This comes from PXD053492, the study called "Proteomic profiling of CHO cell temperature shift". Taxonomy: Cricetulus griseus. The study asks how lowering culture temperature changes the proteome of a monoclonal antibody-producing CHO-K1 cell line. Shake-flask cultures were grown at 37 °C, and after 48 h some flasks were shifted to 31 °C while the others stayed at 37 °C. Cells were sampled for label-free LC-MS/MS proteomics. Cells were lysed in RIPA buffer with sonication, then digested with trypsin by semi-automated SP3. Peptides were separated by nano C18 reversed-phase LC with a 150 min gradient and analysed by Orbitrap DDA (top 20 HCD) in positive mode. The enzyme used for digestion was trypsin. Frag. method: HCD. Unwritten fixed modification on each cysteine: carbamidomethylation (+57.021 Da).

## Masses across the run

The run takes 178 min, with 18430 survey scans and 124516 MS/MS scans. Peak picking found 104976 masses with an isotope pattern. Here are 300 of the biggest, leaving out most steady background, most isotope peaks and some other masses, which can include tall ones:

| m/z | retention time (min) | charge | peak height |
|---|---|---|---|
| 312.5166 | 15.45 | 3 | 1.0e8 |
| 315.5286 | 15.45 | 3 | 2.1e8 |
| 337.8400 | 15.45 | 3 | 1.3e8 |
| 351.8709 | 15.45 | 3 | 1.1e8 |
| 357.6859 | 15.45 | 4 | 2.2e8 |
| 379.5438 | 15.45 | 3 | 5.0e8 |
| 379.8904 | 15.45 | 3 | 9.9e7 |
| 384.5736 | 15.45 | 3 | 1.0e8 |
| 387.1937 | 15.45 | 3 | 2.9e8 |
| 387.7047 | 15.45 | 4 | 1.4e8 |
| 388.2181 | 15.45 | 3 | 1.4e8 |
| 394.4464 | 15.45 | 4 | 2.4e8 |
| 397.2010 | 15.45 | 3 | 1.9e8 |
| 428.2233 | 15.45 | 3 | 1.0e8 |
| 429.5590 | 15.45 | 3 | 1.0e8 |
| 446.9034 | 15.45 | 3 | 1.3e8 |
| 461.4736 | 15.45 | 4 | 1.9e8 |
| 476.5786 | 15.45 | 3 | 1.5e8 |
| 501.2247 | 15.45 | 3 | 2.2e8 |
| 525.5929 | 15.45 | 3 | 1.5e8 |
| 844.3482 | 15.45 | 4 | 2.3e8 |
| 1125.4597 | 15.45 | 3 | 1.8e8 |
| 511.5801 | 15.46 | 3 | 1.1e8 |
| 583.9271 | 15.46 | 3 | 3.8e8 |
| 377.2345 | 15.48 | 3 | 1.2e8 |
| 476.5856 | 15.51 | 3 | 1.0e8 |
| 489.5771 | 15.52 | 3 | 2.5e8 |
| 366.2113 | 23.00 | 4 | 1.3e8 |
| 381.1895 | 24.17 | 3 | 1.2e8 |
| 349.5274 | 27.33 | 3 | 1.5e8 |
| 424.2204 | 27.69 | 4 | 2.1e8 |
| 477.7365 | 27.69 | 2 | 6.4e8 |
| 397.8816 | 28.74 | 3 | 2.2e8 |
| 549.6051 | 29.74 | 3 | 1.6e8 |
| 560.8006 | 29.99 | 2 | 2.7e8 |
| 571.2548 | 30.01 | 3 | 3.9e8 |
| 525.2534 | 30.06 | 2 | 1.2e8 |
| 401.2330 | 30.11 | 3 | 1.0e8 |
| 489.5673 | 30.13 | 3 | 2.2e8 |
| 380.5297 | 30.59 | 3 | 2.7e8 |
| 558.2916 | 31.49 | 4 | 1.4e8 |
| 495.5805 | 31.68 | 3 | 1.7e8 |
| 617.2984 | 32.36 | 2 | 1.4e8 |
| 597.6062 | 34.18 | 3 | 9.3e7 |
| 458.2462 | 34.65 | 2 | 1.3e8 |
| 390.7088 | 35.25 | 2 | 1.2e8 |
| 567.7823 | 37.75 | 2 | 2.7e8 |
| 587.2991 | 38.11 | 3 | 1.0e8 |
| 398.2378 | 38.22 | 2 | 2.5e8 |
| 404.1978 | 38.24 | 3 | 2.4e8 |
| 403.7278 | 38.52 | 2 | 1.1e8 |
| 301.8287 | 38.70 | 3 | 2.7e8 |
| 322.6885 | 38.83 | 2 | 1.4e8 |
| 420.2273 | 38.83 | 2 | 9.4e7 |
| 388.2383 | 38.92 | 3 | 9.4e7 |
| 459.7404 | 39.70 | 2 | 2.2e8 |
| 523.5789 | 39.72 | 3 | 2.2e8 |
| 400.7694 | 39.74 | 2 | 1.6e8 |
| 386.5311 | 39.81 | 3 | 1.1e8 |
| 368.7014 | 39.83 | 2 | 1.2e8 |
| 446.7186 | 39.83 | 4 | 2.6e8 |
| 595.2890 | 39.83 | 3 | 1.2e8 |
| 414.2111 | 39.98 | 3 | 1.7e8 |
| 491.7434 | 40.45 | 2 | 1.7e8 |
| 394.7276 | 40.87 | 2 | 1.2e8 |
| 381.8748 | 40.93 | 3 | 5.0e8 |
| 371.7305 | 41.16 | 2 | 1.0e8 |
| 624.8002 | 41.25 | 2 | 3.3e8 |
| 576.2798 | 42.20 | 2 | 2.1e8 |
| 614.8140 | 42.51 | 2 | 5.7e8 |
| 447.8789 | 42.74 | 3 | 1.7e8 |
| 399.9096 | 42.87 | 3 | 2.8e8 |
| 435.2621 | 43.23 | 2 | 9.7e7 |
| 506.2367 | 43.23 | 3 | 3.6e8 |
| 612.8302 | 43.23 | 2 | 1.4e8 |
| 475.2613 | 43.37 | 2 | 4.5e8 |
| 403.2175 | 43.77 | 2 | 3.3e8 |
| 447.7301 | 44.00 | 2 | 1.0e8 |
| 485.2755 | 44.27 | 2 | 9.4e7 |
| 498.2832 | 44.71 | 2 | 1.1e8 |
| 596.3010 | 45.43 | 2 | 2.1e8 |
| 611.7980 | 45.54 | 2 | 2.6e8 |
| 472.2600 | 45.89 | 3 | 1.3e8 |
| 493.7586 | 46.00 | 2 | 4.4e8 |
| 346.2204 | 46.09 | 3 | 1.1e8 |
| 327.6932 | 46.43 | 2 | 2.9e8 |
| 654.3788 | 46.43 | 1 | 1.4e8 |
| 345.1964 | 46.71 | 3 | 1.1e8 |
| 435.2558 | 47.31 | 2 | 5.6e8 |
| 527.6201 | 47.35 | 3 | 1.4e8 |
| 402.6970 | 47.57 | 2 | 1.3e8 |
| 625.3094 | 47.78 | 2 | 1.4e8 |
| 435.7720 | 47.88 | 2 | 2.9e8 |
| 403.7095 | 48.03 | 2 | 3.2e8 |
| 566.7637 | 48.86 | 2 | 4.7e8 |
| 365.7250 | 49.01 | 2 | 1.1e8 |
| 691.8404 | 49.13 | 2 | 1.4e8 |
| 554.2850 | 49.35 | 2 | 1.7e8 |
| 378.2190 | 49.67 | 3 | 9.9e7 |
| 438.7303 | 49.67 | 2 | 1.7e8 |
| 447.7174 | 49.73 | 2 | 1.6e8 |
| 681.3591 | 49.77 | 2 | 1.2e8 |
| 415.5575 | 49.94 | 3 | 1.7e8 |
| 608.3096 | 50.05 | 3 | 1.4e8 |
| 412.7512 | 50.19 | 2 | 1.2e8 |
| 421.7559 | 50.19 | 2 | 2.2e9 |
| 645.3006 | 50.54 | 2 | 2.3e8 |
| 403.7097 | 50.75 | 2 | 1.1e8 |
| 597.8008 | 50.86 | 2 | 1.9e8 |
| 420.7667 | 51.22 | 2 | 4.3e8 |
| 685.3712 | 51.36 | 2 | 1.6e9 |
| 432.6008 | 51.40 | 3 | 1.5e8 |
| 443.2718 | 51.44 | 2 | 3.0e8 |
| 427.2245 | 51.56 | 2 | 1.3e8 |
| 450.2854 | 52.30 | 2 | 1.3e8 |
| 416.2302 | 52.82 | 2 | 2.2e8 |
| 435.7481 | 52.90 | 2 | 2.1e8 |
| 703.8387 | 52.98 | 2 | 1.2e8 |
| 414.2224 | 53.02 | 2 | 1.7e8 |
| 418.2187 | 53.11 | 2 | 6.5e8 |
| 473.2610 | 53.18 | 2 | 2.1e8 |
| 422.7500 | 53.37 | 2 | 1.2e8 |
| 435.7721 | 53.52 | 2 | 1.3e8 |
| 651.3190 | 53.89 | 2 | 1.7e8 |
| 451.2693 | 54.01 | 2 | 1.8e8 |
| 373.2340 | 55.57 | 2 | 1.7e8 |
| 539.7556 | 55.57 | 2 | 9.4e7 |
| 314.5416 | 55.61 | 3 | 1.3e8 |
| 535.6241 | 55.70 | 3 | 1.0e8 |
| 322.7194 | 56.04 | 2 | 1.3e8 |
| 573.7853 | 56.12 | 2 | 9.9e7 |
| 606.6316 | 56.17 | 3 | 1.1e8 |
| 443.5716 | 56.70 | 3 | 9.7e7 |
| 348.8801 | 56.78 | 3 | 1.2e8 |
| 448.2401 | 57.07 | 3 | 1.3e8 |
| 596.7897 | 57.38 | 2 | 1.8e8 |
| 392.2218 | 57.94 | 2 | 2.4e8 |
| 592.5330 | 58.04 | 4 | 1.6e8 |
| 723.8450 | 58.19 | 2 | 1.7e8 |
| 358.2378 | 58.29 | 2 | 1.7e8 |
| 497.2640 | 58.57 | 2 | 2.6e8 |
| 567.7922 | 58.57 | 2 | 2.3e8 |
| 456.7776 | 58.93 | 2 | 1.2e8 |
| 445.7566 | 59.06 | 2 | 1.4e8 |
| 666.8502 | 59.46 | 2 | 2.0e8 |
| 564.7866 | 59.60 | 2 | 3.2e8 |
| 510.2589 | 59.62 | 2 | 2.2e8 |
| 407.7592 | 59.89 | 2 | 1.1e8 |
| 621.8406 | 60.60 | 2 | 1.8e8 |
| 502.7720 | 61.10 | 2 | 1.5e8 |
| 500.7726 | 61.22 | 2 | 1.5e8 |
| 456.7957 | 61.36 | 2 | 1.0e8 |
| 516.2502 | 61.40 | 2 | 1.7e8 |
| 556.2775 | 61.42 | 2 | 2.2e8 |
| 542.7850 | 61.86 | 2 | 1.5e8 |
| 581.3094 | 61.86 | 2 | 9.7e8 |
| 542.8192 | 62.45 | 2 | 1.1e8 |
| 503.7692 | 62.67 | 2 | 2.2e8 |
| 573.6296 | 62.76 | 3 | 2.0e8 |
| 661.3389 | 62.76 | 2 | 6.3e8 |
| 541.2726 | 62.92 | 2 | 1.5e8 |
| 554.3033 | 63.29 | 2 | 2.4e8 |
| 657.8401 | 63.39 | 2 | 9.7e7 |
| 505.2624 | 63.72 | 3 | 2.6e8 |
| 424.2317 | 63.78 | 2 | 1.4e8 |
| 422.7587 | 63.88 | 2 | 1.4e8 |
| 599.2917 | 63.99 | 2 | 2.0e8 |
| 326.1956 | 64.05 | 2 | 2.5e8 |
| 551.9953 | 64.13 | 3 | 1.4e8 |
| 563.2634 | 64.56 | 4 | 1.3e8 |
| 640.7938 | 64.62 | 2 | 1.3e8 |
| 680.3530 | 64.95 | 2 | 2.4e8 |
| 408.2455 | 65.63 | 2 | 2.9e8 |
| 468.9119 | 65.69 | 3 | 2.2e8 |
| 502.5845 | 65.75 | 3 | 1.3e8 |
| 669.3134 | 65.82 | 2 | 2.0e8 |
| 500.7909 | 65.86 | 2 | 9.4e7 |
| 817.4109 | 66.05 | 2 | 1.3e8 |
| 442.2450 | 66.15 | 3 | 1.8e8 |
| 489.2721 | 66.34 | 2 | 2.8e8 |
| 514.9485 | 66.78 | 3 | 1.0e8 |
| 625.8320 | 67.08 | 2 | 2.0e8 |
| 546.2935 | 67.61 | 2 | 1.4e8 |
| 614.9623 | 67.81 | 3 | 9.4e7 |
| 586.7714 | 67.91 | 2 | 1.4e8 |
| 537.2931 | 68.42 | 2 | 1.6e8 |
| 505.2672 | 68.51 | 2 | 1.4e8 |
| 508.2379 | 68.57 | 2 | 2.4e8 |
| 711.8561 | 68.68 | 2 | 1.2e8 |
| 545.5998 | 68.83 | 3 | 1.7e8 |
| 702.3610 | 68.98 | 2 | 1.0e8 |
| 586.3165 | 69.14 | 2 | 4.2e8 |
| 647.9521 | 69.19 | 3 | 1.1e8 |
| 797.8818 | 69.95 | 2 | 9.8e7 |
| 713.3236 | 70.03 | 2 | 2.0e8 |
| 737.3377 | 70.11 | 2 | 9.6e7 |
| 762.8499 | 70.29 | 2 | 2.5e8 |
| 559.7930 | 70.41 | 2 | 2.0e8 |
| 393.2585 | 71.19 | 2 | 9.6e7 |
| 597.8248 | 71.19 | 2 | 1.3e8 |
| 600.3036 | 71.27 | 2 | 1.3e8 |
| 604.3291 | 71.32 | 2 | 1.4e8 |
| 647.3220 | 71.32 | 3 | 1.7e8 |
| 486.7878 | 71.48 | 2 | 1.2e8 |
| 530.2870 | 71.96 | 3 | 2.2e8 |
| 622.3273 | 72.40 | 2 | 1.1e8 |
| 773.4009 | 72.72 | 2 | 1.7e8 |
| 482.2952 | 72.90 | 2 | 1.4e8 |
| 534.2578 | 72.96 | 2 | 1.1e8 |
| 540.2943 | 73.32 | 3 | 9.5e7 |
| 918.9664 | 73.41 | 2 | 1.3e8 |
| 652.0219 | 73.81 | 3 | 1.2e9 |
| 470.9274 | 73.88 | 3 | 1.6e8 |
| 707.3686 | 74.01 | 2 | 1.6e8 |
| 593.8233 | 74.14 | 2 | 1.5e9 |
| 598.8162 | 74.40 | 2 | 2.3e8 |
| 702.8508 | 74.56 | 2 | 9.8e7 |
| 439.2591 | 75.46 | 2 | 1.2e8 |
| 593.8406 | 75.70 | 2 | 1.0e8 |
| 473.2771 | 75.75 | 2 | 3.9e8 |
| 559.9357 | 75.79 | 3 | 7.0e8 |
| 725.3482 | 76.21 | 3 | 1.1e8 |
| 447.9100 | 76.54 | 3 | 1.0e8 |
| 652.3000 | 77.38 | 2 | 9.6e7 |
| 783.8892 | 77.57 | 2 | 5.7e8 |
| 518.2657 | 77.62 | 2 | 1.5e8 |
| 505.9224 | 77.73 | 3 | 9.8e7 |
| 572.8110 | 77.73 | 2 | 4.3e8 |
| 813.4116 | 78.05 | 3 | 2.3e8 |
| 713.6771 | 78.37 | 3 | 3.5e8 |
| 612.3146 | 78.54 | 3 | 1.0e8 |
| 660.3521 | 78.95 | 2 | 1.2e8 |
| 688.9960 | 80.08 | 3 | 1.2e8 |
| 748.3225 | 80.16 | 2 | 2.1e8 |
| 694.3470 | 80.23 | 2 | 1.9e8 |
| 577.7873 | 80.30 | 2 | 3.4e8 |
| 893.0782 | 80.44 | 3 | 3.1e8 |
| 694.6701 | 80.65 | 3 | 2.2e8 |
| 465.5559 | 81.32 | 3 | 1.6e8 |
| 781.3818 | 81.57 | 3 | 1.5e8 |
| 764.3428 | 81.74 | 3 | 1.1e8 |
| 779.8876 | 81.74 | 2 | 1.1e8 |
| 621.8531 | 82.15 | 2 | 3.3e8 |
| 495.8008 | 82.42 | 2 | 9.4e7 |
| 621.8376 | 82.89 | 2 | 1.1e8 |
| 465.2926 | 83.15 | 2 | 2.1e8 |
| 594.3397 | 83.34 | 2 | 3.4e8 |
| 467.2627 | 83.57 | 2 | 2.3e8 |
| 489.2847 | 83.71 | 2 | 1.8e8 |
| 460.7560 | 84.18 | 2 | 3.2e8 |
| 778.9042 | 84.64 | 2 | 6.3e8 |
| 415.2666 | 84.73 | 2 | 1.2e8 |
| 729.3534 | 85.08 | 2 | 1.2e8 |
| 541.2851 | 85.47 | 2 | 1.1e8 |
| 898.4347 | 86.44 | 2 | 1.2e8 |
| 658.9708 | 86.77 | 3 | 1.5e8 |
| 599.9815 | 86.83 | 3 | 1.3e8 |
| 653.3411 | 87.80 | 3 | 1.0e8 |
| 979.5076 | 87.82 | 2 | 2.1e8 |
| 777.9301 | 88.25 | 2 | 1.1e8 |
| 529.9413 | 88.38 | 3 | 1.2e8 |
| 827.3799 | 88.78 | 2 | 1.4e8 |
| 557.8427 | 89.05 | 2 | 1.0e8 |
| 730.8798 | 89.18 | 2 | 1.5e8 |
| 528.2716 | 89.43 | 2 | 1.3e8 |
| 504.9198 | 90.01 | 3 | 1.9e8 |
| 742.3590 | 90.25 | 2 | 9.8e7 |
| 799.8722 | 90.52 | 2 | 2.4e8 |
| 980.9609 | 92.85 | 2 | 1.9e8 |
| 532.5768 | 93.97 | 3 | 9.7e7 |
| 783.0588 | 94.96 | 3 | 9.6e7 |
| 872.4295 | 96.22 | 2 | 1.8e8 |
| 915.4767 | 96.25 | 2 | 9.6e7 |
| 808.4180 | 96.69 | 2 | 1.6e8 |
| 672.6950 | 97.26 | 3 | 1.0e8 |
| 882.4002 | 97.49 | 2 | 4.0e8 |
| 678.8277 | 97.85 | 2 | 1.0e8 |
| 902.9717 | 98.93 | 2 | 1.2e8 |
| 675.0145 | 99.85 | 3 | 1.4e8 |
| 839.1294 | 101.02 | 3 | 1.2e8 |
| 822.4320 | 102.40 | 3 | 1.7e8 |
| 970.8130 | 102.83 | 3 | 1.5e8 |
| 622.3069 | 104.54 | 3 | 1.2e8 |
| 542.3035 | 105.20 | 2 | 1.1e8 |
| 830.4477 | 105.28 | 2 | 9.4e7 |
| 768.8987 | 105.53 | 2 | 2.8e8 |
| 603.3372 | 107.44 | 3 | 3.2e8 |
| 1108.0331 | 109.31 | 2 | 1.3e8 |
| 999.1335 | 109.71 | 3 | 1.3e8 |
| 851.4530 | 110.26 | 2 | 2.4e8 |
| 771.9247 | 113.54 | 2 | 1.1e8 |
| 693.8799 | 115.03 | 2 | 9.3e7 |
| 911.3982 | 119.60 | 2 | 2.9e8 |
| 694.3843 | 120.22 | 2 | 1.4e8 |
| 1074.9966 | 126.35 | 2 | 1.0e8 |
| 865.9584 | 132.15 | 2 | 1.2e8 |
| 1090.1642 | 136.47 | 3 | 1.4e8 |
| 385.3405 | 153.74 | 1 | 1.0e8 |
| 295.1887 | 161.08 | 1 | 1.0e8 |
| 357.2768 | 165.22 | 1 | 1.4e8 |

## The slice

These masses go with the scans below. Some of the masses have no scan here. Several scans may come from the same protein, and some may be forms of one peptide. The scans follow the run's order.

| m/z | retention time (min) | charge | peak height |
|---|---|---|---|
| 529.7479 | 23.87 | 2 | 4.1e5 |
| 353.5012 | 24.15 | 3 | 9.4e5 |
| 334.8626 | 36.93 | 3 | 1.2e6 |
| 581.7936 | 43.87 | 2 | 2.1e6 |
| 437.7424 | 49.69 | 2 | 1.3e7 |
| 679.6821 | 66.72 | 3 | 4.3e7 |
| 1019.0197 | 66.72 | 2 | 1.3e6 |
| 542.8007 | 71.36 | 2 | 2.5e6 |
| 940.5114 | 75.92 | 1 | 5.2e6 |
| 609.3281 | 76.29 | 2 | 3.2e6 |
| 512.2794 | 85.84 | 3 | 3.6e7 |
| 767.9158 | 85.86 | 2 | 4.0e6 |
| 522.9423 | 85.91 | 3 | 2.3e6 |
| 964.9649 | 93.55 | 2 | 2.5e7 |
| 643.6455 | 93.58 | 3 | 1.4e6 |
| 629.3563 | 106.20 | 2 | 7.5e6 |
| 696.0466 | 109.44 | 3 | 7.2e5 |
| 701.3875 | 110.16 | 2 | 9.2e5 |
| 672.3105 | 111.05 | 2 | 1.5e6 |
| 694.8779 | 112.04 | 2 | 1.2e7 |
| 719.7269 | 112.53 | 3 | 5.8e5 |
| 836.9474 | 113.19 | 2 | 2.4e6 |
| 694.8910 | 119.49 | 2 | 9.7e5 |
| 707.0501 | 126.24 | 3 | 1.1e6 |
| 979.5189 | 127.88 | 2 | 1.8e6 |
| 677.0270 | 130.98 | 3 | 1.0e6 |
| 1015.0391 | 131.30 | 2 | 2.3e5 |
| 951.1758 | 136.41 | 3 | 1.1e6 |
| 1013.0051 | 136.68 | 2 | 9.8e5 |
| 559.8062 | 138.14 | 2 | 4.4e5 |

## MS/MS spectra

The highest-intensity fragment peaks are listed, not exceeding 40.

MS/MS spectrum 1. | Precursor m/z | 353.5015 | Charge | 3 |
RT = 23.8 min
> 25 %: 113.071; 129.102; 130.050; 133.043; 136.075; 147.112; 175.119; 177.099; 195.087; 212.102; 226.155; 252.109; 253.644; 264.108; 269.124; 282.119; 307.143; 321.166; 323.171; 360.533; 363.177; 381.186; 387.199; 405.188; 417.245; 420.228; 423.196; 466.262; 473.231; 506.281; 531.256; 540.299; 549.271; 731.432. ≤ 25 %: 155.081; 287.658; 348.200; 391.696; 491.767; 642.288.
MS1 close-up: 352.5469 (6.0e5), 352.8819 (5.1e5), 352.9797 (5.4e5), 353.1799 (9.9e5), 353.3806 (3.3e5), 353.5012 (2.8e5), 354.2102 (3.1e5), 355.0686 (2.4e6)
Top hit: GHSVEELCK, high, 99%
Peak labels: 129.102 [y1-H2O]; 307.143 [y2]; 195.087 [b2]; 147.112 [y1]; 363.177 [b4-H2O]; 420.228 [y3]; 282.119 [b3]; 381.186 [b4]; 133.043 [imm. C(cam)]; 264.108 [b3-H2O]; 531.256 [y4-H2O]; 549.271 [y4]

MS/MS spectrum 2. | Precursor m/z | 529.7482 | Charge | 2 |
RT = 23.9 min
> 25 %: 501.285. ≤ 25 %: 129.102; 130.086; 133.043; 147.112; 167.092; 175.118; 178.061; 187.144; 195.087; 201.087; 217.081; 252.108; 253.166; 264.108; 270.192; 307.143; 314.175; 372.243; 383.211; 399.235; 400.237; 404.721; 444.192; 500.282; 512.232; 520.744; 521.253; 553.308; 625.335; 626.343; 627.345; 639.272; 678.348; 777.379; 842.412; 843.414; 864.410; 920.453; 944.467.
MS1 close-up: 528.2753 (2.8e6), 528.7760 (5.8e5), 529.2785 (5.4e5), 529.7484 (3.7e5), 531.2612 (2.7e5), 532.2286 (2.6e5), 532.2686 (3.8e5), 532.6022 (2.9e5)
Same neutral mass as scan 1, in a different charge state and at about the same time. The peaks in common include that scan's b2, y1 and y2.
Top hit: GHSVEELCK, high, 99%
Peak labels: 195.087 [b2]; 129.102 [y1-H2O]; 864.410 [y7]; 147.112 [y1]; 307.143 [y2]; 167.092 [a2]; 520.744 [parent-H2O²⁺]; 130.086 [y1-NH3]; 777.379 [y6]; 264.108 [b3-H2O]; 639.272 [b6]; 133.043 [imm. C(cam)]

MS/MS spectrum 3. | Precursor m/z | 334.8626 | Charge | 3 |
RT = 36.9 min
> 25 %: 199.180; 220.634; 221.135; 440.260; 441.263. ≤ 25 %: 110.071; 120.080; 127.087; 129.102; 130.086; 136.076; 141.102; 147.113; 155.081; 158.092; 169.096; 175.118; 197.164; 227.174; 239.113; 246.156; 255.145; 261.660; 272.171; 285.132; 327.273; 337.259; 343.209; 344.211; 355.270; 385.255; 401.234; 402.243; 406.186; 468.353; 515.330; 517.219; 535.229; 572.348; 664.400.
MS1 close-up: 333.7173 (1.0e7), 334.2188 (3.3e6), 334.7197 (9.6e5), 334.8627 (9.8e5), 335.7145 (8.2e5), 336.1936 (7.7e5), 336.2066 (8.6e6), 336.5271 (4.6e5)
Top hit: KLILECAR, fairly high, 90%
Peak labels: 406.186 [y3]; 175.118 [y1]; 355.270 [b3]; 517.219 [y4-H2O]; 246.156 [y2]; 535.229 [y4]; 468.353 [b4]; 158.092 [y1-NH3]; 337.259 [b3-H2O]; 327.273 [a3]

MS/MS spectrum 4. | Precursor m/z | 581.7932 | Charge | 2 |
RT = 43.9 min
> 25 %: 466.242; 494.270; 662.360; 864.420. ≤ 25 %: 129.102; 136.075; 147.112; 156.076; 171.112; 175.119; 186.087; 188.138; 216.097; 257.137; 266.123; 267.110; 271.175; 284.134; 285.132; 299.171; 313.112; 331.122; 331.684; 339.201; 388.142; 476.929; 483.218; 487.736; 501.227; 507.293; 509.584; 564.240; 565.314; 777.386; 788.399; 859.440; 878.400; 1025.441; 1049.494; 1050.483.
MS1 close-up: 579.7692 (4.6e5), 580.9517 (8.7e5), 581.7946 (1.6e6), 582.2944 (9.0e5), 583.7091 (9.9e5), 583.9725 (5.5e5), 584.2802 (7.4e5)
Top hit: LGQSDPAPLQH, high, 99%
Peak labels: 662.360 [y6]; 494.270 [y4]; 864.420 [y8]; 339.201 [internal PLQ]; 156.076 [y1]; 186.087 [internal GQ]; 299.171 [b3]; 501.227 [b5]; 284.134 [y2]; 777.386 [y7]; 507.293 [internal PAPLQ]; 1049.494 [y10]; 171.112 [b2]; 331.684 [y6²⁺]; 483.218 [b5-H2O]; 267.110 [y2-NH3]; 216.097 [internal QS]; 487.736 [y9-H2O²⁺]; 271.175 [a3]; 388.142 [internal GQSD]; 313.112 [internal QSD-H2O]; 266.123 [y2-H2O]; 331.122 [internal QSD]

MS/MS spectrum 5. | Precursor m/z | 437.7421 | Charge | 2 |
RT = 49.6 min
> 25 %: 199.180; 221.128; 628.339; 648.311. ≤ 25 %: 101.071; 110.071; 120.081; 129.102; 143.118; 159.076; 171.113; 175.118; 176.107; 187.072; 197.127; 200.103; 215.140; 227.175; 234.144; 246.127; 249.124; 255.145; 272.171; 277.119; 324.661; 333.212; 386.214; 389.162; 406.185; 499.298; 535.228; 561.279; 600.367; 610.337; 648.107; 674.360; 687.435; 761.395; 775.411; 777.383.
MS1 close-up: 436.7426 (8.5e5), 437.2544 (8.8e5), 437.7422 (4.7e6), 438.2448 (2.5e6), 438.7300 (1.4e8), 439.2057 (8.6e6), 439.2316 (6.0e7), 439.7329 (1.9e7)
Top hit: LILECAR, low, 50%; or LLLECAR, low, 50%
The I/L forms fit the peaks equally well.
Peak labels for the first candidate: 648.311 [y5]; 199.180 [a2]; 535.228 [y4]; 227.175 [b2]; 406.185 [y3]; 761.395 [y6]; 175.118 [y1]; 324.661 [y5²⁺]; 389.162 [y3-NH3]
Likely also present: TFEINPR/2 at m/z 438.73, with 249.124 [b2]; 272.171 [y2]; 386.214 [y3]; 499.298 [y4]; 628.339 [y5]; 775.411 [y6]

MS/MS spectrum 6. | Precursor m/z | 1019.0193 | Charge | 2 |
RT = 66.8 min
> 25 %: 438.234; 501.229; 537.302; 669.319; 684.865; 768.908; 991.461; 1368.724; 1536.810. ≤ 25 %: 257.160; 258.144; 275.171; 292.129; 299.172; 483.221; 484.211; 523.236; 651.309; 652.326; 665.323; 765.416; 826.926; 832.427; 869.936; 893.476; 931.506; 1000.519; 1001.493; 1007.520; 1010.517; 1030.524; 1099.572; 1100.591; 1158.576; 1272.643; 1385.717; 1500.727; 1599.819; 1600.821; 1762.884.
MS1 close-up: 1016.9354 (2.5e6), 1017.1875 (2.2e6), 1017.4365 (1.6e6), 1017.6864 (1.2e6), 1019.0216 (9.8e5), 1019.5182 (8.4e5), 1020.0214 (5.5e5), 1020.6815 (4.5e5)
Compared with scan 4, this peptide measures about 874.45 Da heavier. The peaks in common include scan 4's b3 and b5. Shifted by that mass, divided by the ion's charge: that scan's y1 to 1030.524 (y8 here), y2 to 1158.576 (y9 here), y4 to 1368.724 (y11 here), y6 to 1536.810 (y13 here), y6²⁺ to 768.908 (y13²⁺ here).
Top hit: LGQSDPAPLQHQLDVYQK, high, 99%
Peak labels: 768.908 [y13²⁺]; 1368.724 [y11]; 1536.810 [y13]; 501.229 [b5]; 669.319 [b7]; 438.234 [y3]; 684.865 [y11²⁺]; 537.302 [y4]; 1030.524 [y8]; 1010.517 [parent-NH3²⁺]; 1500.727 [b14]; 1600.821 [b15+i]; 275.171 [y2]; 258.144 [y2-NH3]; 299.172 [b3]; 652.326 [y5]; 1599.819 [b15]; 483.221 [b5-H2O]; 893.476 [y7]; 257.160 [y2-H2O]; 1762.884 [b16]; 869.936 [y15²⁺]; 765.416 [y6]; 1385.717 [b13]; 1007.520 [b10]; 651.309 [b7-H2O]; 1158.576 [y9]; 1272.643 [b12]; 484.211 [b5-NH3]; 292.129 [internal YQ]

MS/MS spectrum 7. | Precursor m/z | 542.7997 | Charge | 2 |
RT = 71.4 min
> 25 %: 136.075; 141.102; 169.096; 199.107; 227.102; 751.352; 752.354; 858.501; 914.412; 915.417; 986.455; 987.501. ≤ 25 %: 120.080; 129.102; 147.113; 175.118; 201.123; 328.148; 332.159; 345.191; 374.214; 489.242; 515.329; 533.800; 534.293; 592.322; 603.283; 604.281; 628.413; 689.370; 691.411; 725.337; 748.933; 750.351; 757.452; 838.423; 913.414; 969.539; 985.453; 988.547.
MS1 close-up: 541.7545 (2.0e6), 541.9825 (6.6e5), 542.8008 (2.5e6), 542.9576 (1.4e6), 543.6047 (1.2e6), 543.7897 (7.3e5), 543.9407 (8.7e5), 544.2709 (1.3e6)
Top hit: PETELLNLR, high, 99%
Peak labels: 858.501 [y7]; 199.107 [a2]; 227.102 [b2]; 175.118 [y1]; 628.413 [y5]; 757.452 [y6]; 533.800 [parent-H2O²⁺]; 515.329 [y4]; 969.539 [y8-H2O]; 328.148 [b3]; 534.293 [parent-NH3²⁺]

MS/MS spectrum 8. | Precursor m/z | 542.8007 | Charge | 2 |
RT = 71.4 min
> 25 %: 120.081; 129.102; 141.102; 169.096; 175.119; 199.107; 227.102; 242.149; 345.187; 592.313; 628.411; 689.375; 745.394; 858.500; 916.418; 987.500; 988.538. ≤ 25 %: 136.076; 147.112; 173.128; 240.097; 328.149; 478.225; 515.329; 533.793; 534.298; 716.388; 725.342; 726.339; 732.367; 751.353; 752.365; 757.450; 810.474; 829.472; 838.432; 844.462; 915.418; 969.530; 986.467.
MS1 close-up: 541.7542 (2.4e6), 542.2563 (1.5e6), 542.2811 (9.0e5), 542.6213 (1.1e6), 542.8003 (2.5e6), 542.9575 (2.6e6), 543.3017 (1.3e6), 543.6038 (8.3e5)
Same precursor as scan 7 and at about the same time. Shared peaks include scan 7's b2, b3, y1, y4, y5, y6 and y7.
Top hit: PETELLNLR, high, 99%
Peak labels: 858.500 [y7]; 199.107 [a2]; 227.102 [b2]; 628.411 [y5]; 175.119 [y1]; 515.329 [y4]; 757.450 [y6]; 969.530 [y8-H2O]; 533.793 [parent-H2O²⁺]; 328.149 [b3]

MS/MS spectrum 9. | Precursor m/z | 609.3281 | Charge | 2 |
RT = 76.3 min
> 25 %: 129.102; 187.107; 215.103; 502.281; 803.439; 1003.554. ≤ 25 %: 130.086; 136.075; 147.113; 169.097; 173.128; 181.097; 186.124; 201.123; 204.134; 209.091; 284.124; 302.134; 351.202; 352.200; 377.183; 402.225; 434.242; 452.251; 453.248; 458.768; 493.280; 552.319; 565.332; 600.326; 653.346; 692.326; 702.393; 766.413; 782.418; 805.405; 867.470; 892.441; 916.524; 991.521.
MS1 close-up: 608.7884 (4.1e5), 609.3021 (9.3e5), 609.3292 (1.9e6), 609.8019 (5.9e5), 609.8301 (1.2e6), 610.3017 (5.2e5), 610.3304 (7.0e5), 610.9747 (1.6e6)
Top hit: DVSLTHLTFGK, high, 99%
Peak labels: 187.107 [a2]; 1003.554 [y9]; 803.439 [y7]; 502.281 [y9²⁺]; 215.103 [b2]; 129.102 [y1-H2O]; 702.393 [y6]; 147.113 [y1]; 302.134 [b3]; 204.134 [y2]; 173.128 [internal SL-CO]; 284.124 [b3-H2O]; 452.251 [y4]; 600.326 [parent-H2O²⁺]; 916.524 [y8]; 565.332 [y5]; 130.086 [y1-NH3]; 351.202 [y3]; 201.123 [internal SL]; 402.225 [y7²⁺]; 493.280 [y9-H2O²⁺]; 352.200 [internal LTH]; 458.768 [y8²⁺]; 186.124 [y2-H2O]; 766.413 [b7]; 453.248 [internal THLT]; 434.242 [y4-H2O]

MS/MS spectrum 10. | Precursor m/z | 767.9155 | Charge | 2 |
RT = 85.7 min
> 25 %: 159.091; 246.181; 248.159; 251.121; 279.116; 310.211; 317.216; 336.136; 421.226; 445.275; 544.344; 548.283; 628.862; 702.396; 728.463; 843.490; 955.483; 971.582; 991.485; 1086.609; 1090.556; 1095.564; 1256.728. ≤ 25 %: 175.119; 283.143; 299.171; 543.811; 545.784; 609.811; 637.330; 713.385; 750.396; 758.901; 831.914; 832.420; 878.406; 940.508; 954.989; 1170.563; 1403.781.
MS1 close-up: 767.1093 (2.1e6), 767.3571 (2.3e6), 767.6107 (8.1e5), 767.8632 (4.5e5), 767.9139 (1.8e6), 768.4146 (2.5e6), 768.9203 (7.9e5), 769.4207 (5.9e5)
Top hit: MFGIDKDAIVQAVK, high, 99%
Peak labels: 1086.609 [y10]; 251.121 [a2]; 336.136 [b3]; 628.862 [y12²⁺]; 702.396 [y13²⁺]; 843.490 [y8]; 991.485 [b9]; 279.116 [b2]; 317.216 [y3]; 1256.728 [y12]; 544.344 [y5]; 246.181 [y2]; 971.582 [y9]; 1090.556 [b10]; 445.275 [y4]; 728.463 [y7]; 878.406 [b8]; 543.811 [y10²⁺]; 609.811 [b11²⁺]; 758.901 [parent-H2O²⁺]; 1403.781 [y13]; 545.784 [b10²⁺]; 299.171 [internal VQA]

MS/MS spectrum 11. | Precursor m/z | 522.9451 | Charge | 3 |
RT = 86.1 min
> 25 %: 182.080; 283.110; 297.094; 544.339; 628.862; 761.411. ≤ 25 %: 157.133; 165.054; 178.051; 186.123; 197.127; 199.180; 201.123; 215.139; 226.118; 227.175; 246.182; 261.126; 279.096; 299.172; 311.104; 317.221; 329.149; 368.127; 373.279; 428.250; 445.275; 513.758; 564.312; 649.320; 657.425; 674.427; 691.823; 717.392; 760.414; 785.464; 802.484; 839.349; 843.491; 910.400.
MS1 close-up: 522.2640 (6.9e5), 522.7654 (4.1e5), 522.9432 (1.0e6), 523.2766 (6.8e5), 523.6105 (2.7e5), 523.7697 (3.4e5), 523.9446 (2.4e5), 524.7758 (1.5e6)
Against scan 10, the neutral mass is about 32.00 Da heavier. Shared peaks include scan 10's y2, y3, y4, y5, y8 and y12²⁺. Moved by the same mass: that scan's b2 to 311.104, b3 to 368.127, b8 to 910.400.
Top hit: M[Dioxidation]FGIDKDAIVQAVK, fairly high, 85%
Peak labels: 283.110 [a2]; 628.862 [y12²⁺]; 544.339 [y5]; 910.400 [b8]; 843.491 [y8]; 311.104 [b2]; 299.172 [internal VQA]; 246.182 [y2]; 445.275 [y4]; 839.349 [b7]; 657.425 [y6]; 317.221 [y3]; 428.250 [y4-NH3]; 368.127 [b3]

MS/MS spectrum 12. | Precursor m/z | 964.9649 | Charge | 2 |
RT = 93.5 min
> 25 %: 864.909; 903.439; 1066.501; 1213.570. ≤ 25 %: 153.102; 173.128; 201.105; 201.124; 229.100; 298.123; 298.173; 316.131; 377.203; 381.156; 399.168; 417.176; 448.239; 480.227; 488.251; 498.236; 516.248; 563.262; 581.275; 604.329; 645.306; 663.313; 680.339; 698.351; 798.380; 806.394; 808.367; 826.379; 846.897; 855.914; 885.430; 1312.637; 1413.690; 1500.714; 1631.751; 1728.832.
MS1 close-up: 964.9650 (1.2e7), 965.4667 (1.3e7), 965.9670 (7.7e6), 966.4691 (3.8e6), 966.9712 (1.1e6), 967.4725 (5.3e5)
Top hit: SIPMSTVFYPSDGVATEK, high, 99%
Peak labels: 903.439 [y9]; 1213.570 [y11]; 1066.501 [y10]; 864.909 [y16²⁺]; 1500.714 [y14]; 498.236 [b5-H2O]; 316.131 [internal PMS]; 1312.637 [y12]; 229.100 [internal PM]; 201.105 [internal PM-CO]; 604.329 [y6]; 1413.690 [y13]; 516.248 [b5]; 173.128 [a2]; 663.313 [internal PMSTVF]; 448.239 [y4]; 488.251 [a5]; 1728.832 [y16]; 855.914 [y16-H2O²⁺]; 298.123 [internal PMS-H2O]; 1631.751 [y15]; 298.173 [b3]; 698.351 [b7-H2O]; 377.203 [y3]; 885.430 [y9-H2O]; 201.124 [b2]; 806.394 [y8]

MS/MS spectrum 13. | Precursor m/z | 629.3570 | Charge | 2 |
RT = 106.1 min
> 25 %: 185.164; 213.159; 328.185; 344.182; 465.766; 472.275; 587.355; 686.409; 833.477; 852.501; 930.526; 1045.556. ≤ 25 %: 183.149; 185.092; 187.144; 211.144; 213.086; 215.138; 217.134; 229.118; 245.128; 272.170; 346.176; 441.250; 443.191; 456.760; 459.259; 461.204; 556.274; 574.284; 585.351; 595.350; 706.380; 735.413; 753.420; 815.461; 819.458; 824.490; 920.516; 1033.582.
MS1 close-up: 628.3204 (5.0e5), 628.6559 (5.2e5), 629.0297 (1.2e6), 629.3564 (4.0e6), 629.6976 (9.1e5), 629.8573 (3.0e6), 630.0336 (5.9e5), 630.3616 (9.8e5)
Top hit: VLDPFTIKPLD, medium, 75%; or VIDPFTIKPLD, very low, 25%
The I/L forms fit the peaks equally well.
Peak labels for the first candidate: 185.164 [a2]; 465.766 [y8²⁺]; 930.526 [y8]; 213.159 [b2]; 472.275 [y4]; 1045.556 [y9]; 686.409 [y6]; 328.185 [b3]; 344.182 [y3]; 587.355 [internal PFTIK]; 833.477 [y7]; 456.760 [y8-H2O²⁺]; 217.134 [internal PF-CO]; 459.259 [internal PFTI]; 346.176 [internal PFT]; 245.128 [internal PF]; 461.204 [internal DPFT]; 185.092 [internal DP-CO]; 585.351 [y5]; 229.118 [y2-H2O]; 183.149 [internal PL-CO]; 213.086 [internal DP]; 187.144 [internal TI-CO]; 215.138 [internal TI]; 211.144 [internal PL]; 815.461 [y7-H2O]

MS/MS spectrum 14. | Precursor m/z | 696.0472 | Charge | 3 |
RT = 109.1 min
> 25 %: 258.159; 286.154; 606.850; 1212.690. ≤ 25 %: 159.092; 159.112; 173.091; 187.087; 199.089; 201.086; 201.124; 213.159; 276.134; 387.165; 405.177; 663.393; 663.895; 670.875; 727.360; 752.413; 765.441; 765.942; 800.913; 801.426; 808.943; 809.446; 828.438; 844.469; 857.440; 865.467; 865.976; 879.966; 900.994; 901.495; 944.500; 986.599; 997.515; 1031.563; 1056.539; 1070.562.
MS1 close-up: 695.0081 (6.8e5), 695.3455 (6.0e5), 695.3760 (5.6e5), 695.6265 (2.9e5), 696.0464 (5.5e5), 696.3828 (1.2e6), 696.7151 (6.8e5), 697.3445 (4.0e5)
Top hit: VWAEAGFLPETELLNLRK, fairly high, 90%
Peak labels: 1212.690 [y10]; 606.850 [y10²⁺]; 286.154 [b2]; 258.159 [a2]; 901.495 [y16²⁺+i]; 159.092 [imm. W]; 765.942 [y13²⁺+i]; 900.994 [y16²⁺]; 276.134 [internal AGF]; 865.976 [y15²⁺+i]; 201.086 [internal AE]; 865.467 [y15²⁺]; 663.895 [y11²⁺+i]; 405.177 [internal EAGF]; 663.393 [y11²⁺]; 765.441 [y13²⁺]; 986.599 [y8]; 173.091 [internal AE-CO]; 387.165 [internal WAE]

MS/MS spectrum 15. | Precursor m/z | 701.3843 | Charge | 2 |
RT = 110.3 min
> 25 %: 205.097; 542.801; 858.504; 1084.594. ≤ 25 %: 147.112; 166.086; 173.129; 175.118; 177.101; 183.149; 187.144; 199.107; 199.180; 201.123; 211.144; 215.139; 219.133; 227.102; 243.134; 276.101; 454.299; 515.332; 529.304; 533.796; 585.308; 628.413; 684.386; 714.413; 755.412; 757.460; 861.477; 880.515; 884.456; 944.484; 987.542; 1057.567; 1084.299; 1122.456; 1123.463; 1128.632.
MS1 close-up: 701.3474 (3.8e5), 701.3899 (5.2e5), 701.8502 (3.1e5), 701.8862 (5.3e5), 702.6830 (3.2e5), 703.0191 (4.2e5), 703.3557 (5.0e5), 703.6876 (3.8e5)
Relative to scan 8, the neutral mass is about 317.17 Da heavier. The peaks in common include that scan's y1, y4, y5, y6 and y7.
Top hit: GFLPETELLNLR, high, 99%
Peak labels: 1084.594 [y9]; 542.801 [y9²⁺]; 858.504 [y7]; 205.097 [b2]; 177.101 [a2]; 987.542 [y8]; 227.102 [internal PE]; 199.107 [internal PE-CO]; 533.796 [y9-H2O²⁺]; 175.118 [y1]; 515.332 [y4]; 628.413 [y5]; 243.134 [internal EL]; 215.139 [internal EL-CO]; 183.149 [internal LP-CO]; 757.460 [y6]; 211.144 [internal LP]; 454.299 [internal LLNL]

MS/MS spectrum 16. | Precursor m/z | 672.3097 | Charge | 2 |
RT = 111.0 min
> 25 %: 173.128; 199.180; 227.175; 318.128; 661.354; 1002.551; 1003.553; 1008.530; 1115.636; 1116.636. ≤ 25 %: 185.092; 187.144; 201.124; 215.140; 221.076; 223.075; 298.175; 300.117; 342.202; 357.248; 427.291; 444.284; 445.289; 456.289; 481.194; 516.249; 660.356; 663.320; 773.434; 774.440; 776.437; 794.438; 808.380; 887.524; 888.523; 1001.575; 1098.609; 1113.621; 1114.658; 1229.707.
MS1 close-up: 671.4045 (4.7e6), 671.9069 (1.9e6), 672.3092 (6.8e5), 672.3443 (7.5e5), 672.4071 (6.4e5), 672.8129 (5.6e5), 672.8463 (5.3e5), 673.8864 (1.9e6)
Against scan 12, this peptide measures about 585.31 Da lighter. Recurring here: scan 12's b2, b3 and b5. Shifted by that mass: scan 12's y8 to 221.076 (y2 here), y9 to 318.128 (y3 here), y10 to 481.194 (y4 here).
Top hit: SIPMSTVFYPSD, high, 99%
Peak labels: 318.128 [y3]; 173.128 [a2]; 663.320 [internal PMSTVF]; 201.124 [b2]; 481.194 [y4]; 298.175 [b3]; 221.076 [y2]; 300.117 [y3-H2O]; 516.249 [b5]

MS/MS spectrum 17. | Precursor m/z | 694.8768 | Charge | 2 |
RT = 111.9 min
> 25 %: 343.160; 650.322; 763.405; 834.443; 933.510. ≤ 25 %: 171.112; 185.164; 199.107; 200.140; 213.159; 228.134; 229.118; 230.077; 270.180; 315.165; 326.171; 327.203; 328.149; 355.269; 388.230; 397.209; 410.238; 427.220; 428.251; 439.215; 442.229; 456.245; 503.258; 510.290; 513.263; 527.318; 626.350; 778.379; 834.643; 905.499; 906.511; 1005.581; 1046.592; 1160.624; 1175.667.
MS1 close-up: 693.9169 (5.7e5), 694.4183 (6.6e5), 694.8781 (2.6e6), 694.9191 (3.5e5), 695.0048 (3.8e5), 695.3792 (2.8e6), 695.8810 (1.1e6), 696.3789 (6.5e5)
Top hit: LDNLVAIFDVNR, high, 99%
Peak labels: 834.443 [y7]; 933.510 [y8]; 343.160 [b3]; 763.405 [y6]; 650.322 [y5]; 456.245 [b4]; 428.251 [a4]; 388.230 [y3]; 229.118 [b2]; 185.164 [internal LV-CO]; 200.140 [internal NL-CO]; 503.258 [y4]; 1046.592 [y9]; 228.134 [internal NL]; 230.077 [internal DN]; 213.159 [internal LV]; 442.229 [internal DNLV]; 327.203 [internal NLV]; 315.165 [a3]; 171.112 [internal VA]; 626.350 [b6]; 1160.624 [y10]; 439.215 [b4-NH3]

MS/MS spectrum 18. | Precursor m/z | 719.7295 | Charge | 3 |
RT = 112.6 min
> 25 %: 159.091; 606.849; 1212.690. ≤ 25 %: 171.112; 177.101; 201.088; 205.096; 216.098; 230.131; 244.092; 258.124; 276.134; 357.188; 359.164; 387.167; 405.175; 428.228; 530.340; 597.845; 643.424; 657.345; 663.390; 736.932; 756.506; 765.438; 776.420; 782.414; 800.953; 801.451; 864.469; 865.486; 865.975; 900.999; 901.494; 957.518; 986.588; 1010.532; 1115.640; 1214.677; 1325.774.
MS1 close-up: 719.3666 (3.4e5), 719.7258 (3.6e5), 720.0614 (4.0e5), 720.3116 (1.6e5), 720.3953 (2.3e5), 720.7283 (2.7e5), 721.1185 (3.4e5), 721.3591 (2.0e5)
Against scan 14, this peptide measures about 71.05 Da heavier. Recurring here: scan 14's y8, y10, y10²⁺, y11²⁺, y13²⁺ and y16²⁺.
Top hit: AVWAEAGFLPETELLNLRK, high, 99%
Peak labels: 1212.690 [y10]; 159.091 [imm. W]; 606.849 [y10²⁺]; 901.494 [y16²⁺+i]; 765.438 [y13²⁺]; 1325.774 [y11]; 357.188 [b3]; 276.134 [internal AGF]; 387.167 [internal WAE]; 900.999 [y16²⁺]; 258.124 [internal WA]; 663.390 [y11²⁺]; 171.112 [b2]; 801.451 [y14²⁺+i]; 986.588 [y8]; 530.340 [y4]; 800.953 [y14²⁺]; 428.228 [b4]; 643.424 [y5]; 736.932 [y12²⁺]; 1115.640 [y9]; 201.088 [internal AE]; 177.101 [internal GF-CO]; 205.096 [internal GF]; 405.175 [internal EAGF]; 756.506 [y6]; 597.845 [y10-H2O²⁺]

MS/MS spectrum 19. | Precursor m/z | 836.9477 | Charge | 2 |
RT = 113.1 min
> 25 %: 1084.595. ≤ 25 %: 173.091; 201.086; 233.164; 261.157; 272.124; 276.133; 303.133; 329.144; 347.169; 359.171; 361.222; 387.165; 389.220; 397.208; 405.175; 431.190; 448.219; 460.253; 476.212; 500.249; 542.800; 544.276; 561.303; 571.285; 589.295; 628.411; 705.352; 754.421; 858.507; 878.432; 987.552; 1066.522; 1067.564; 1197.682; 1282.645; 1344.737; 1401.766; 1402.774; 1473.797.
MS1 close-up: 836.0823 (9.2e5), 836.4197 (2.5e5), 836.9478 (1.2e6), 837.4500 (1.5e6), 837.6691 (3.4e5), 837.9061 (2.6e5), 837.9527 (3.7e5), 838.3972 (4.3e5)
Compared with scan 15, this peptide measures about 271.13 Da heavier. The peaks in common include that scan's y5, y7, y8, y9 and y9²⁺. Shifted by that mass: that scan's b2 to 476.212 (b5 here).
Top hit: AEAGFLPETELLNLR, high, 99%
Peak labels: 1084.595 [y9]; 1197.682 [y10]; 276.133 [internal AGF]; 448.219 [a5]; 201.086 [b2]; 476.212 [b5]; 542.800 [y9²⁺]; 561.303 [a6]; 589.295 [b6]; 858.507 [y7]; 233.164 [internal FL-CO]; 261.157 [internal FL]; 272.124 [b3]; 987.552 [y8]; 329.144 [b4]; 389.220 [internal AGFL]; 1067.564 [y9-NH3]; 1344.737 [y11]; 1402.774 [y12+i]; 628.411 [y5]; 405.175 [internal EAGF]; 571.285 [b6-H2O]; 1401.766 [y12]; 173.091 [a2]

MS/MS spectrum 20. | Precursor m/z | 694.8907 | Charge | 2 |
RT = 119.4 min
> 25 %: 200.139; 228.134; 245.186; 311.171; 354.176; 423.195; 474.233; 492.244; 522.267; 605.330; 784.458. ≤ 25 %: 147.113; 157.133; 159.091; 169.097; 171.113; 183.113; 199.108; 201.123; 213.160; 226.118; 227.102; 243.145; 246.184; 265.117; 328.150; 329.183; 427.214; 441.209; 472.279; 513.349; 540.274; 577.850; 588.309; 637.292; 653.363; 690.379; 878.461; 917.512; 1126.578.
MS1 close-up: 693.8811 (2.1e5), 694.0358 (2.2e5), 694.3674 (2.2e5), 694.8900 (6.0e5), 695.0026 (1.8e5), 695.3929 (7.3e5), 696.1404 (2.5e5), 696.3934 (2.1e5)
Top hit: NITYLPAGQSVLL, fairly high, 90%
Peak labels: 200.139 [a2]; 228.134 [b2]; 245.186 [y2]; 354.176 [internal PAGQ]; 311.171 [b3-H2O]; 474.233 [b4-H2O]; 605.330 [b5]; 784.458 [y8]; 492.244 [b4]; 329.183 [b3]; 265.117 [internal TY]; 441.209 [internal PAGQS]; 540.274 [internal PAGQSV]; 588.309 [b5-NH3]; 226.118 [internal PAG]; 169.097 [internal PA]; 1126.578 [b11-H2O]; 213.160 [internal VL]

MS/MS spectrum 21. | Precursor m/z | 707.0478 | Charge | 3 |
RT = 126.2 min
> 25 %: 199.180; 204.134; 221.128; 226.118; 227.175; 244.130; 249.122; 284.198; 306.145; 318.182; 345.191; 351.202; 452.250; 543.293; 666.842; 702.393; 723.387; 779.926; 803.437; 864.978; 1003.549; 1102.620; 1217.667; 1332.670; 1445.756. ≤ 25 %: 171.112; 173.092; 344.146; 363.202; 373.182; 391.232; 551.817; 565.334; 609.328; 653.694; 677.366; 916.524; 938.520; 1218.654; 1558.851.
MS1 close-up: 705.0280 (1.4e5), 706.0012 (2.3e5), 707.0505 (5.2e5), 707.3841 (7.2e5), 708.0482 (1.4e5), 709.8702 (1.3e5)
Compared with scan 9, the neutral mass is about 901.48 Da heavier. Recurring here: that scan's y2, y3, y4, y5, y6, y7, y8 and y9.
Top hit: AATFGLILDDVSLTHLTFGK, high, 99%
Peak labels: 1003.549 [y9]; 221.128 [internal TF-CO]; 1332.670 [y12]; 723.387 [y13²⁺]; 1445.756 [y13]; 803.437 [y7]; 779.926 [y14²⁺]; 864.978 [y16²⁺]; 244.130 [b3]; 226.118 [b3-H2O]; 666.842 [y12²⁺]; 199.180 [internal LI-CO]; 452.250 [y4]; 284.198 [internal GLI]; 204.134 [y2]; 1217.667 [y11]; 351.202 [y3]; 702.393 [y6]; 318.182 [internal FGL]; 1102.620 [y10]; 227.175 [internal LI]; 306.145 [internal TFG]; 543.293 [b6-H2O]; 249.122 [internal TF]; 916.524 [y8]; 344.146 [internal LDD]; 938.520 [y17²⁺]; 551.817 [y10²⁺]; 373.182 [b4-H2O]; 171.112 [internal GL]; 1558.851 [y14]; 609.328 [y11²⁺]; 565.334 [y5]; 173.092 [internal AT]

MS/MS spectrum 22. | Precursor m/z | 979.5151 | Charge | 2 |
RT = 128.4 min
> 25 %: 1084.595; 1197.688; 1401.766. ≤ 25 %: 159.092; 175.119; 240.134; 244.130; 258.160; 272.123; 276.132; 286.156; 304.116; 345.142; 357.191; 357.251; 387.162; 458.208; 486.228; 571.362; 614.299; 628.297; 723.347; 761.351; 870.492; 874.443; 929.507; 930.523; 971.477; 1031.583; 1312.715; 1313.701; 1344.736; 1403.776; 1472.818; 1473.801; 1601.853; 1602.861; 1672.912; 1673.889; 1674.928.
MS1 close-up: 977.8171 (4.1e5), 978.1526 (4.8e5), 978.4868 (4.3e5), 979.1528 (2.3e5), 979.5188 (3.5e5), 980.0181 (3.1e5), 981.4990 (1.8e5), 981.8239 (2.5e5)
Compared with scan 19, this peptide measures about 285.13 Da heavier. The peaks in common include scan 19's y9, y10, y11 and y12. Shifted by that mass: that scan's b2 to 486.228 (b4 here), b5 to 761.351 (b7 here), b6 to 874.443 (b8 here).
Top hit: VWAEAGFLPETELLNLR, high, 99%
Peak labels: 1084.595 [y9]; 1197.688 [y10]; 1401.766 [y12]; 286.156 [b2]; 1472.818 [y13]; 357.191 [b3]; 1602.861 [y14+i]; 1344.736 [y11]; 761.351 [b7]; 159.092 [imm. W]; 1672.912 [y15]; 874.443 [b8]; 175.119 [y1]; 486.228 [b4]; 1601.853 [y14]; 614.299 [b6]; 258.160 [a2]; 272.123 [internal AEA]; 276.132 [internal AGF]

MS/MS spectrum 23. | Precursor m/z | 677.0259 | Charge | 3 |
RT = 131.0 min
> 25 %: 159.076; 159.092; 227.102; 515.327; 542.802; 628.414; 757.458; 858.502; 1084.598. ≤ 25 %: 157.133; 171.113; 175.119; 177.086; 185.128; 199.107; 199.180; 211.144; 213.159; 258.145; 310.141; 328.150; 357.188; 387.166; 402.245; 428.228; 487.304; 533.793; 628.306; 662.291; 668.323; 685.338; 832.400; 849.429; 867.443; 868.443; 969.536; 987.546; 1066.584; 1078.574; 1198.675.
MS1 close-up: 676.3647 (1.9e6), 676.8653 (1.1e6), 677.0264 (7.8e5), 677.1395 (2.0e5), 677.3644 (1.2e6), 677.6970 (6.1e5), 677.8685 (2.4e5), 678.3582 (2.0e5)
Compared with scan 22, the neutral mass is about 71.04 Da heavier. The peaks in common include that scan's y1 and y9. Moved by the same mass: that scan's b2 to 357.188 (b3 here), b3 to 428.228 (b4 here), b7 to 832.400 (b8 here).
Top hit: AVWAEAGFLPETELLNLR, high, 99%
Peak labels: 1084.598 [y9]; 858.502 [y7]; 542.802 [y9²⁺]; 159.092 [imm. W]; 628.414 [y5]; 227.102 [internal PE]; 515.327 [y4]; 757.458 [y6]; 199.107 [internal PE-CO]; 533.793 [y9-H2O²⁺]; 402.245 [y3]; 832.400 [b8]; 987.546 [y8]; 1066.584 [y9-H2O]; 175.119 [y1]; 171.113 [b2]; 211.144 [internal LP]; 387.166 [internal WAE]; 328.150 [internal PET]; 357.188 [b3]; 428.228 [b4]; 628.306 [b6]; 969.536 [y8-H2O]; 310.141 [internal PET-H2O]

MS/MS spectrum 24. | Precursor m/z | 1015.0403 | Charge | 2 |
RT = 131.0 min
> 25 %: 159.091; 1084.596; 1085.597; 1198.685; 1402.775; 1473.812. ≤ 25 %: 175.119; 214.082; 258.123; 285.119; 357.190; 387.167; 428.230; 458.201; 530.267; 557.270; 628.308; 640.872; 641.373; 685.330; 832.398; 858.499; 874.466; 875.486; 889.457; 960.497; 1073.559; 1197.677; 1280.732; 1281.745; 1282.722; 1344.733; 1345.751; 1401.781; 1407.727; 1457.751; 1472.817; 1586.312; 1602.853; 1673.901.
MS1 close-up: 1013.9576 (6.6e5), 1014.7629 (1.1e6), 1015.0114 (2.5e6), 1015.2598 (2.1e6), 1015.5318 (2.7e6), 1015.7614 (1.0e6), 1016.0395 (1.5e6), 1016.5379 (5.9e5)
Same neutral mass as scan 23, at another charge and at about the same time. The peaks in common include scan 23's b3, b4, b6, b8, y1, y7 and y9.
Top hit: AVWAEAGFLPETELLNLR, high, 99%
Peak labels: 1085.597 [y9+i]; 1084.596 [y9]; 159.091 [imm. W]; 1401.781 [y12]; 1197.677 [y10]; 357.190 [b3]; 1472.817 [y13]; 428.230 [b4]; 387.167 [internal WAE]; 557.270 [b5]; 832.398 [b8]; 628.308 [b6]; 685.330 [b7]; 458.201 [internal WAEA]; 1344.733 [y11]; 175.119 [y1]; 858.499 [y7]

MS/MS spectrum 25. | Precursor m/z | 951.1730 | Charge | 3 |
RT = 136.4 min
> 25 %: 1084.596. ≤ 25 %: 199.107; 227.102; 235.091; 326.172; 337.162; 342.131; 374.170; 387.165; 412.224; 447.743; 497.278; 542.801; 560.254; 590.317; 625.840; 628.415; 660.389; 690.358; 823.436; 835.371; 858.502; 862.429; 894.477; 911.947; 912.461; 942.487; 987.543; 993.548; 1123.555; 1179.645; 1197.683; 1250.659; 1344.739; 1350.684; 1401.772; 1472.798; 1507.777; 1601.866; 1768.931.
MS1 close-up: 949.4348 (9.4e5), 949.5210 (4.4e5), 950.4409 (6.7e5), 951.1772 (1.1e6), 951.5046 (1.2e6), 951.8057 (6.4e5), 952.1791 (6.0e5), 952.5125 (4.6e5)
Compared with scan 24, this peptide measures about 822.43 Da heavier. Recurring here: that scan's y7, y9, y10, y11, y12 and y13. Moved by the same mass: scan 24's b3 to 1179.645 (b11 here), b4 to 1250.659 (b12 here), b7 to 1507.777 (b15 here).
Top hit: GHAAPILYAVWAEAGFLPETELLNLR, high, 99%
Peak labels: 1084.596 [y9]; 993.548 [b10]; 1401.772 [y12]; 1197.683 [y10]; 542.801 [y9²⁺]; 447.743 [b9²⁺]; 590.317 [b11²⁺]; 1344.739 [y11]; 894.477 [b9]; 227.102 [internal PE]; 858.502 [y7]; 823.436 [b8]; 625.840 [b12²⁺]; 660.389 [b7]; 1472.798 [y13]; 497.278 [b10²⁺]; 337.162 [b4]; 1179.645 [b11]; 987.543 [y8]; 1601.866 [y14]; 690.358 [b13²⁺]; 199.107 [internal PE-CO]; 387.165 [internal WAE]; 1250.659 [b12]; 1507.777 [b15]; 412.224 [b8²⁺]; 628.415 [y5]

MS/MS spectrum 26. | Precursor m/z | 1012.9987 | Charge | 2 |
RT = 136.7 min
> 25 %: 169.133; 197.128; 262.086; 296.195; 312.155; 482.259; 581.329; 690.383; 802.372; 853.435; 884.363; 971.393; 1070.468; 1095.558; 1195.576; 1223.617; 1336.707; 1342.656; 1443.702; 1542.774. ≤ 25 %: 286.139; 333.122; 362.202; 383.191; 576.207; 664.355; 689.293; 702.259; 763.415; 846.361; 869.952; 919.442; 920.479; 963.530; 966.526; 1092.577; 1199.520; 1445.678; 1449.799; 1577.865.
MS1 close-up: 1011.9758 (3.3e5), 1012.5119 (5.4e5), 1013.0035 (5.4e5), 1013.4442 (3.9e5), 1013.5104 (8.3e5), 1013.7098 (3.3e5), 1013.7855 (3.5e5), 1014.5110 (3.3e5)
Top hit: NM[Oxidation]ADQIIQEIYSQIQSK, high, 99%
Peak labels: 1336.707 [y11]; 1223.617 [y10]; 690.383 [y6]; 853.435 [y7]; 262.086 [b2]; 802.372 [b7]; 1095.558 [y9]; 689.293 [b6]; 966.526 [y8]; 1449.799 [y12]; 362.202 [y3]; 333.122 [b3]; 576.207 [b5]; 1577.865 [y13]

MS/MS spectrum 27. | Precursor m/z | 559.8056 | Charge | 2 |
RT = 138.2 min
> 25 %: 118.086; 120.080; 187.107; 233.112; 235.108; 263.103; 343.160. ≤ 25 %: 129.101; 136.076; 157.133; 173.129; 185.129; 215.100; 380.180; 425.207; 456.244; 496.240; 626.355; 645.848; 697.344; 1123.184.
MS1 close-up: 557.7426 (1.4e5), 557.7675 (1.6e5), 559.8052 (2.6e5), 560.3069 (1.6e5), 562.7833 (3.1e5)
Against scan 17, this peptide measures about 270.14 Da lighter. The peaks in common include scan 17's b3, b4 and b6. Shifted by that mass: that scan's y3 to 118.086 (y1 here), y4 to 233.112 (y2 here), y5 to 380.180 (y3 here).
Top hit: LDNLVAIFDV, high, 99%
Peak labels: 120.080 [imm. F]; 233.112 [y2]; 263.103 [internal FD]; 343.160 [b3]; 118.086 [y1]; 235.108 [internal FD-CO]; 456.244 [b4]; 380.180 [y3]; 157.133 [internal AI-CO]; 626.355 [b6]; 215.100 [y2-H2O]; 185.129 [internal AI]

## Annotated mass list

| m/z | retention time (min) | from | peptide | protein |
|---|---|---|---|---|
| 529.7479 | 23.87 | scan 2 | GHSVEELCK | Tkt |
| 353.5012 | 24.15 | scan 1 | GHSVEELCK | Tkt |
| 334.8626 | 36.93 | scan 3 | KLILECAR | Tkt |
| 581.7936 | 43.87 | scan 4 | LGQSDPAPLQH | Tkt |
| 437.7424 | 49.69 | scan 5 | LILECAR (I or L uncertain) | Tkt |
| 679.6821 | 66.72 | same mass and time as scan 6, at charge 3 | LGQSDPAPLQHQLDVYQK | Tkt |
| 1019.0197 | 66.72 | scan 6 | LGQSDPAPLQHQLDVYQK | Tkt |
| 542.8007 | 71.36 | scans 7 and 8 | PETELLNLR | Tkt |
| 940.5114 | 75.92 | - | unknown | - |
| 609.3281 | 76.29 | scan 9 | DVSLTHLTFGK | Phb |
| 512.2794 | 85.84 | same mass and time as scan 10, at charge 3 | MFGIDKDAIVQAVK | Tkt |
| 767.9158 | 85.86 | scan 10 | MFGIDKDAIVQAVK | Tkt |
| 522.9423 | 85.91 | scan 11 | M[Dioxidation]FGIDKDAIVQAVK | Tkt |
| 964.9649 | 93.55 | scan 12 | SIPMSTVFYPSDGVATEK | Tkt |
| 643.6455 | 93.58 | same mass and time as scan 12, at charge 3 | SIPMSTVFYPSDGVATEK | Tkt |
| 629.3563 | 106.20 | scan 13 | VLDPFTIKPLD (I or L uncertain) | Tkt |
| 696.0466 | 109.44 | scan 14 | VWAEAGFLPETELLNLRK | Tkt |
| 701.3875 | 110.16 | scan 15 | GFLPETELLNLR | Tkt |
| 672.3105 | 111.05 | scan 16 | SIPMSTVFYPSD | Tkt |
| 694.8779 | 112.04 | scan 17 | LDNLVAIFDVNR | Tkt |
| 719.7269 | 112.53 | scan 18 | AVWAEAGFLPETELLNLRK | Tkt |
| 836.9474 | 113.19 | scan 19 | AEAGFLPETELLNLR | Tkt |
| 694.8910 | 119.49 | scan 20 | NITYLPAGQSVLL | Phb |
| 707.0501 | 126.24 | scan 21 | AATFGLILDDVSLTHLTFGK | Phb |
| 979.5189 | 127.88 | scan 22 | VWAEAGFLPETELLNLR | Tkt |
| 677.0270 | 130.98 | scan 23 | AVWAEAGFLPETELLNLR | Tkt |
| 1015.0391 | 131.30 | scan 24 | AVWAEAGFLPETELLNLR | Tkt |
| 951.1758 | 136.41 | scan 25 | GHAAPILYAVWAEAGFLPETELLNLR | Tkt |
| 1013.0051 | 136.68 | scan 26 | NM[Oxidation]ADQIIQEIYSQIQSK | Tkt |
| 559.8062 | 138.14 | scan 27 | LDNLVAIFDV | Tkt |

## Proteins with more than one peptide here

- Scans 1, 2, 3, 4, 5, 6, 7, 8, 10, 11, 12, 13, 14, 15, 16, 17, 18, 19, 22, 23, 24, 25, 26 and 27: 20 peptides of Transketolase (Tkt, G3GUU5). These scans cover residues 76-102, 175-204, 218-226, 265-281, 439-456, 531-541, 543-550 and 604-617 of its 623 residues.
- Scans 9, 20 and 21: 3 peptides of Prohibitin (Phb, G3HJP6). These scans cover residues 158-177 and 256-268 of its 272 residues.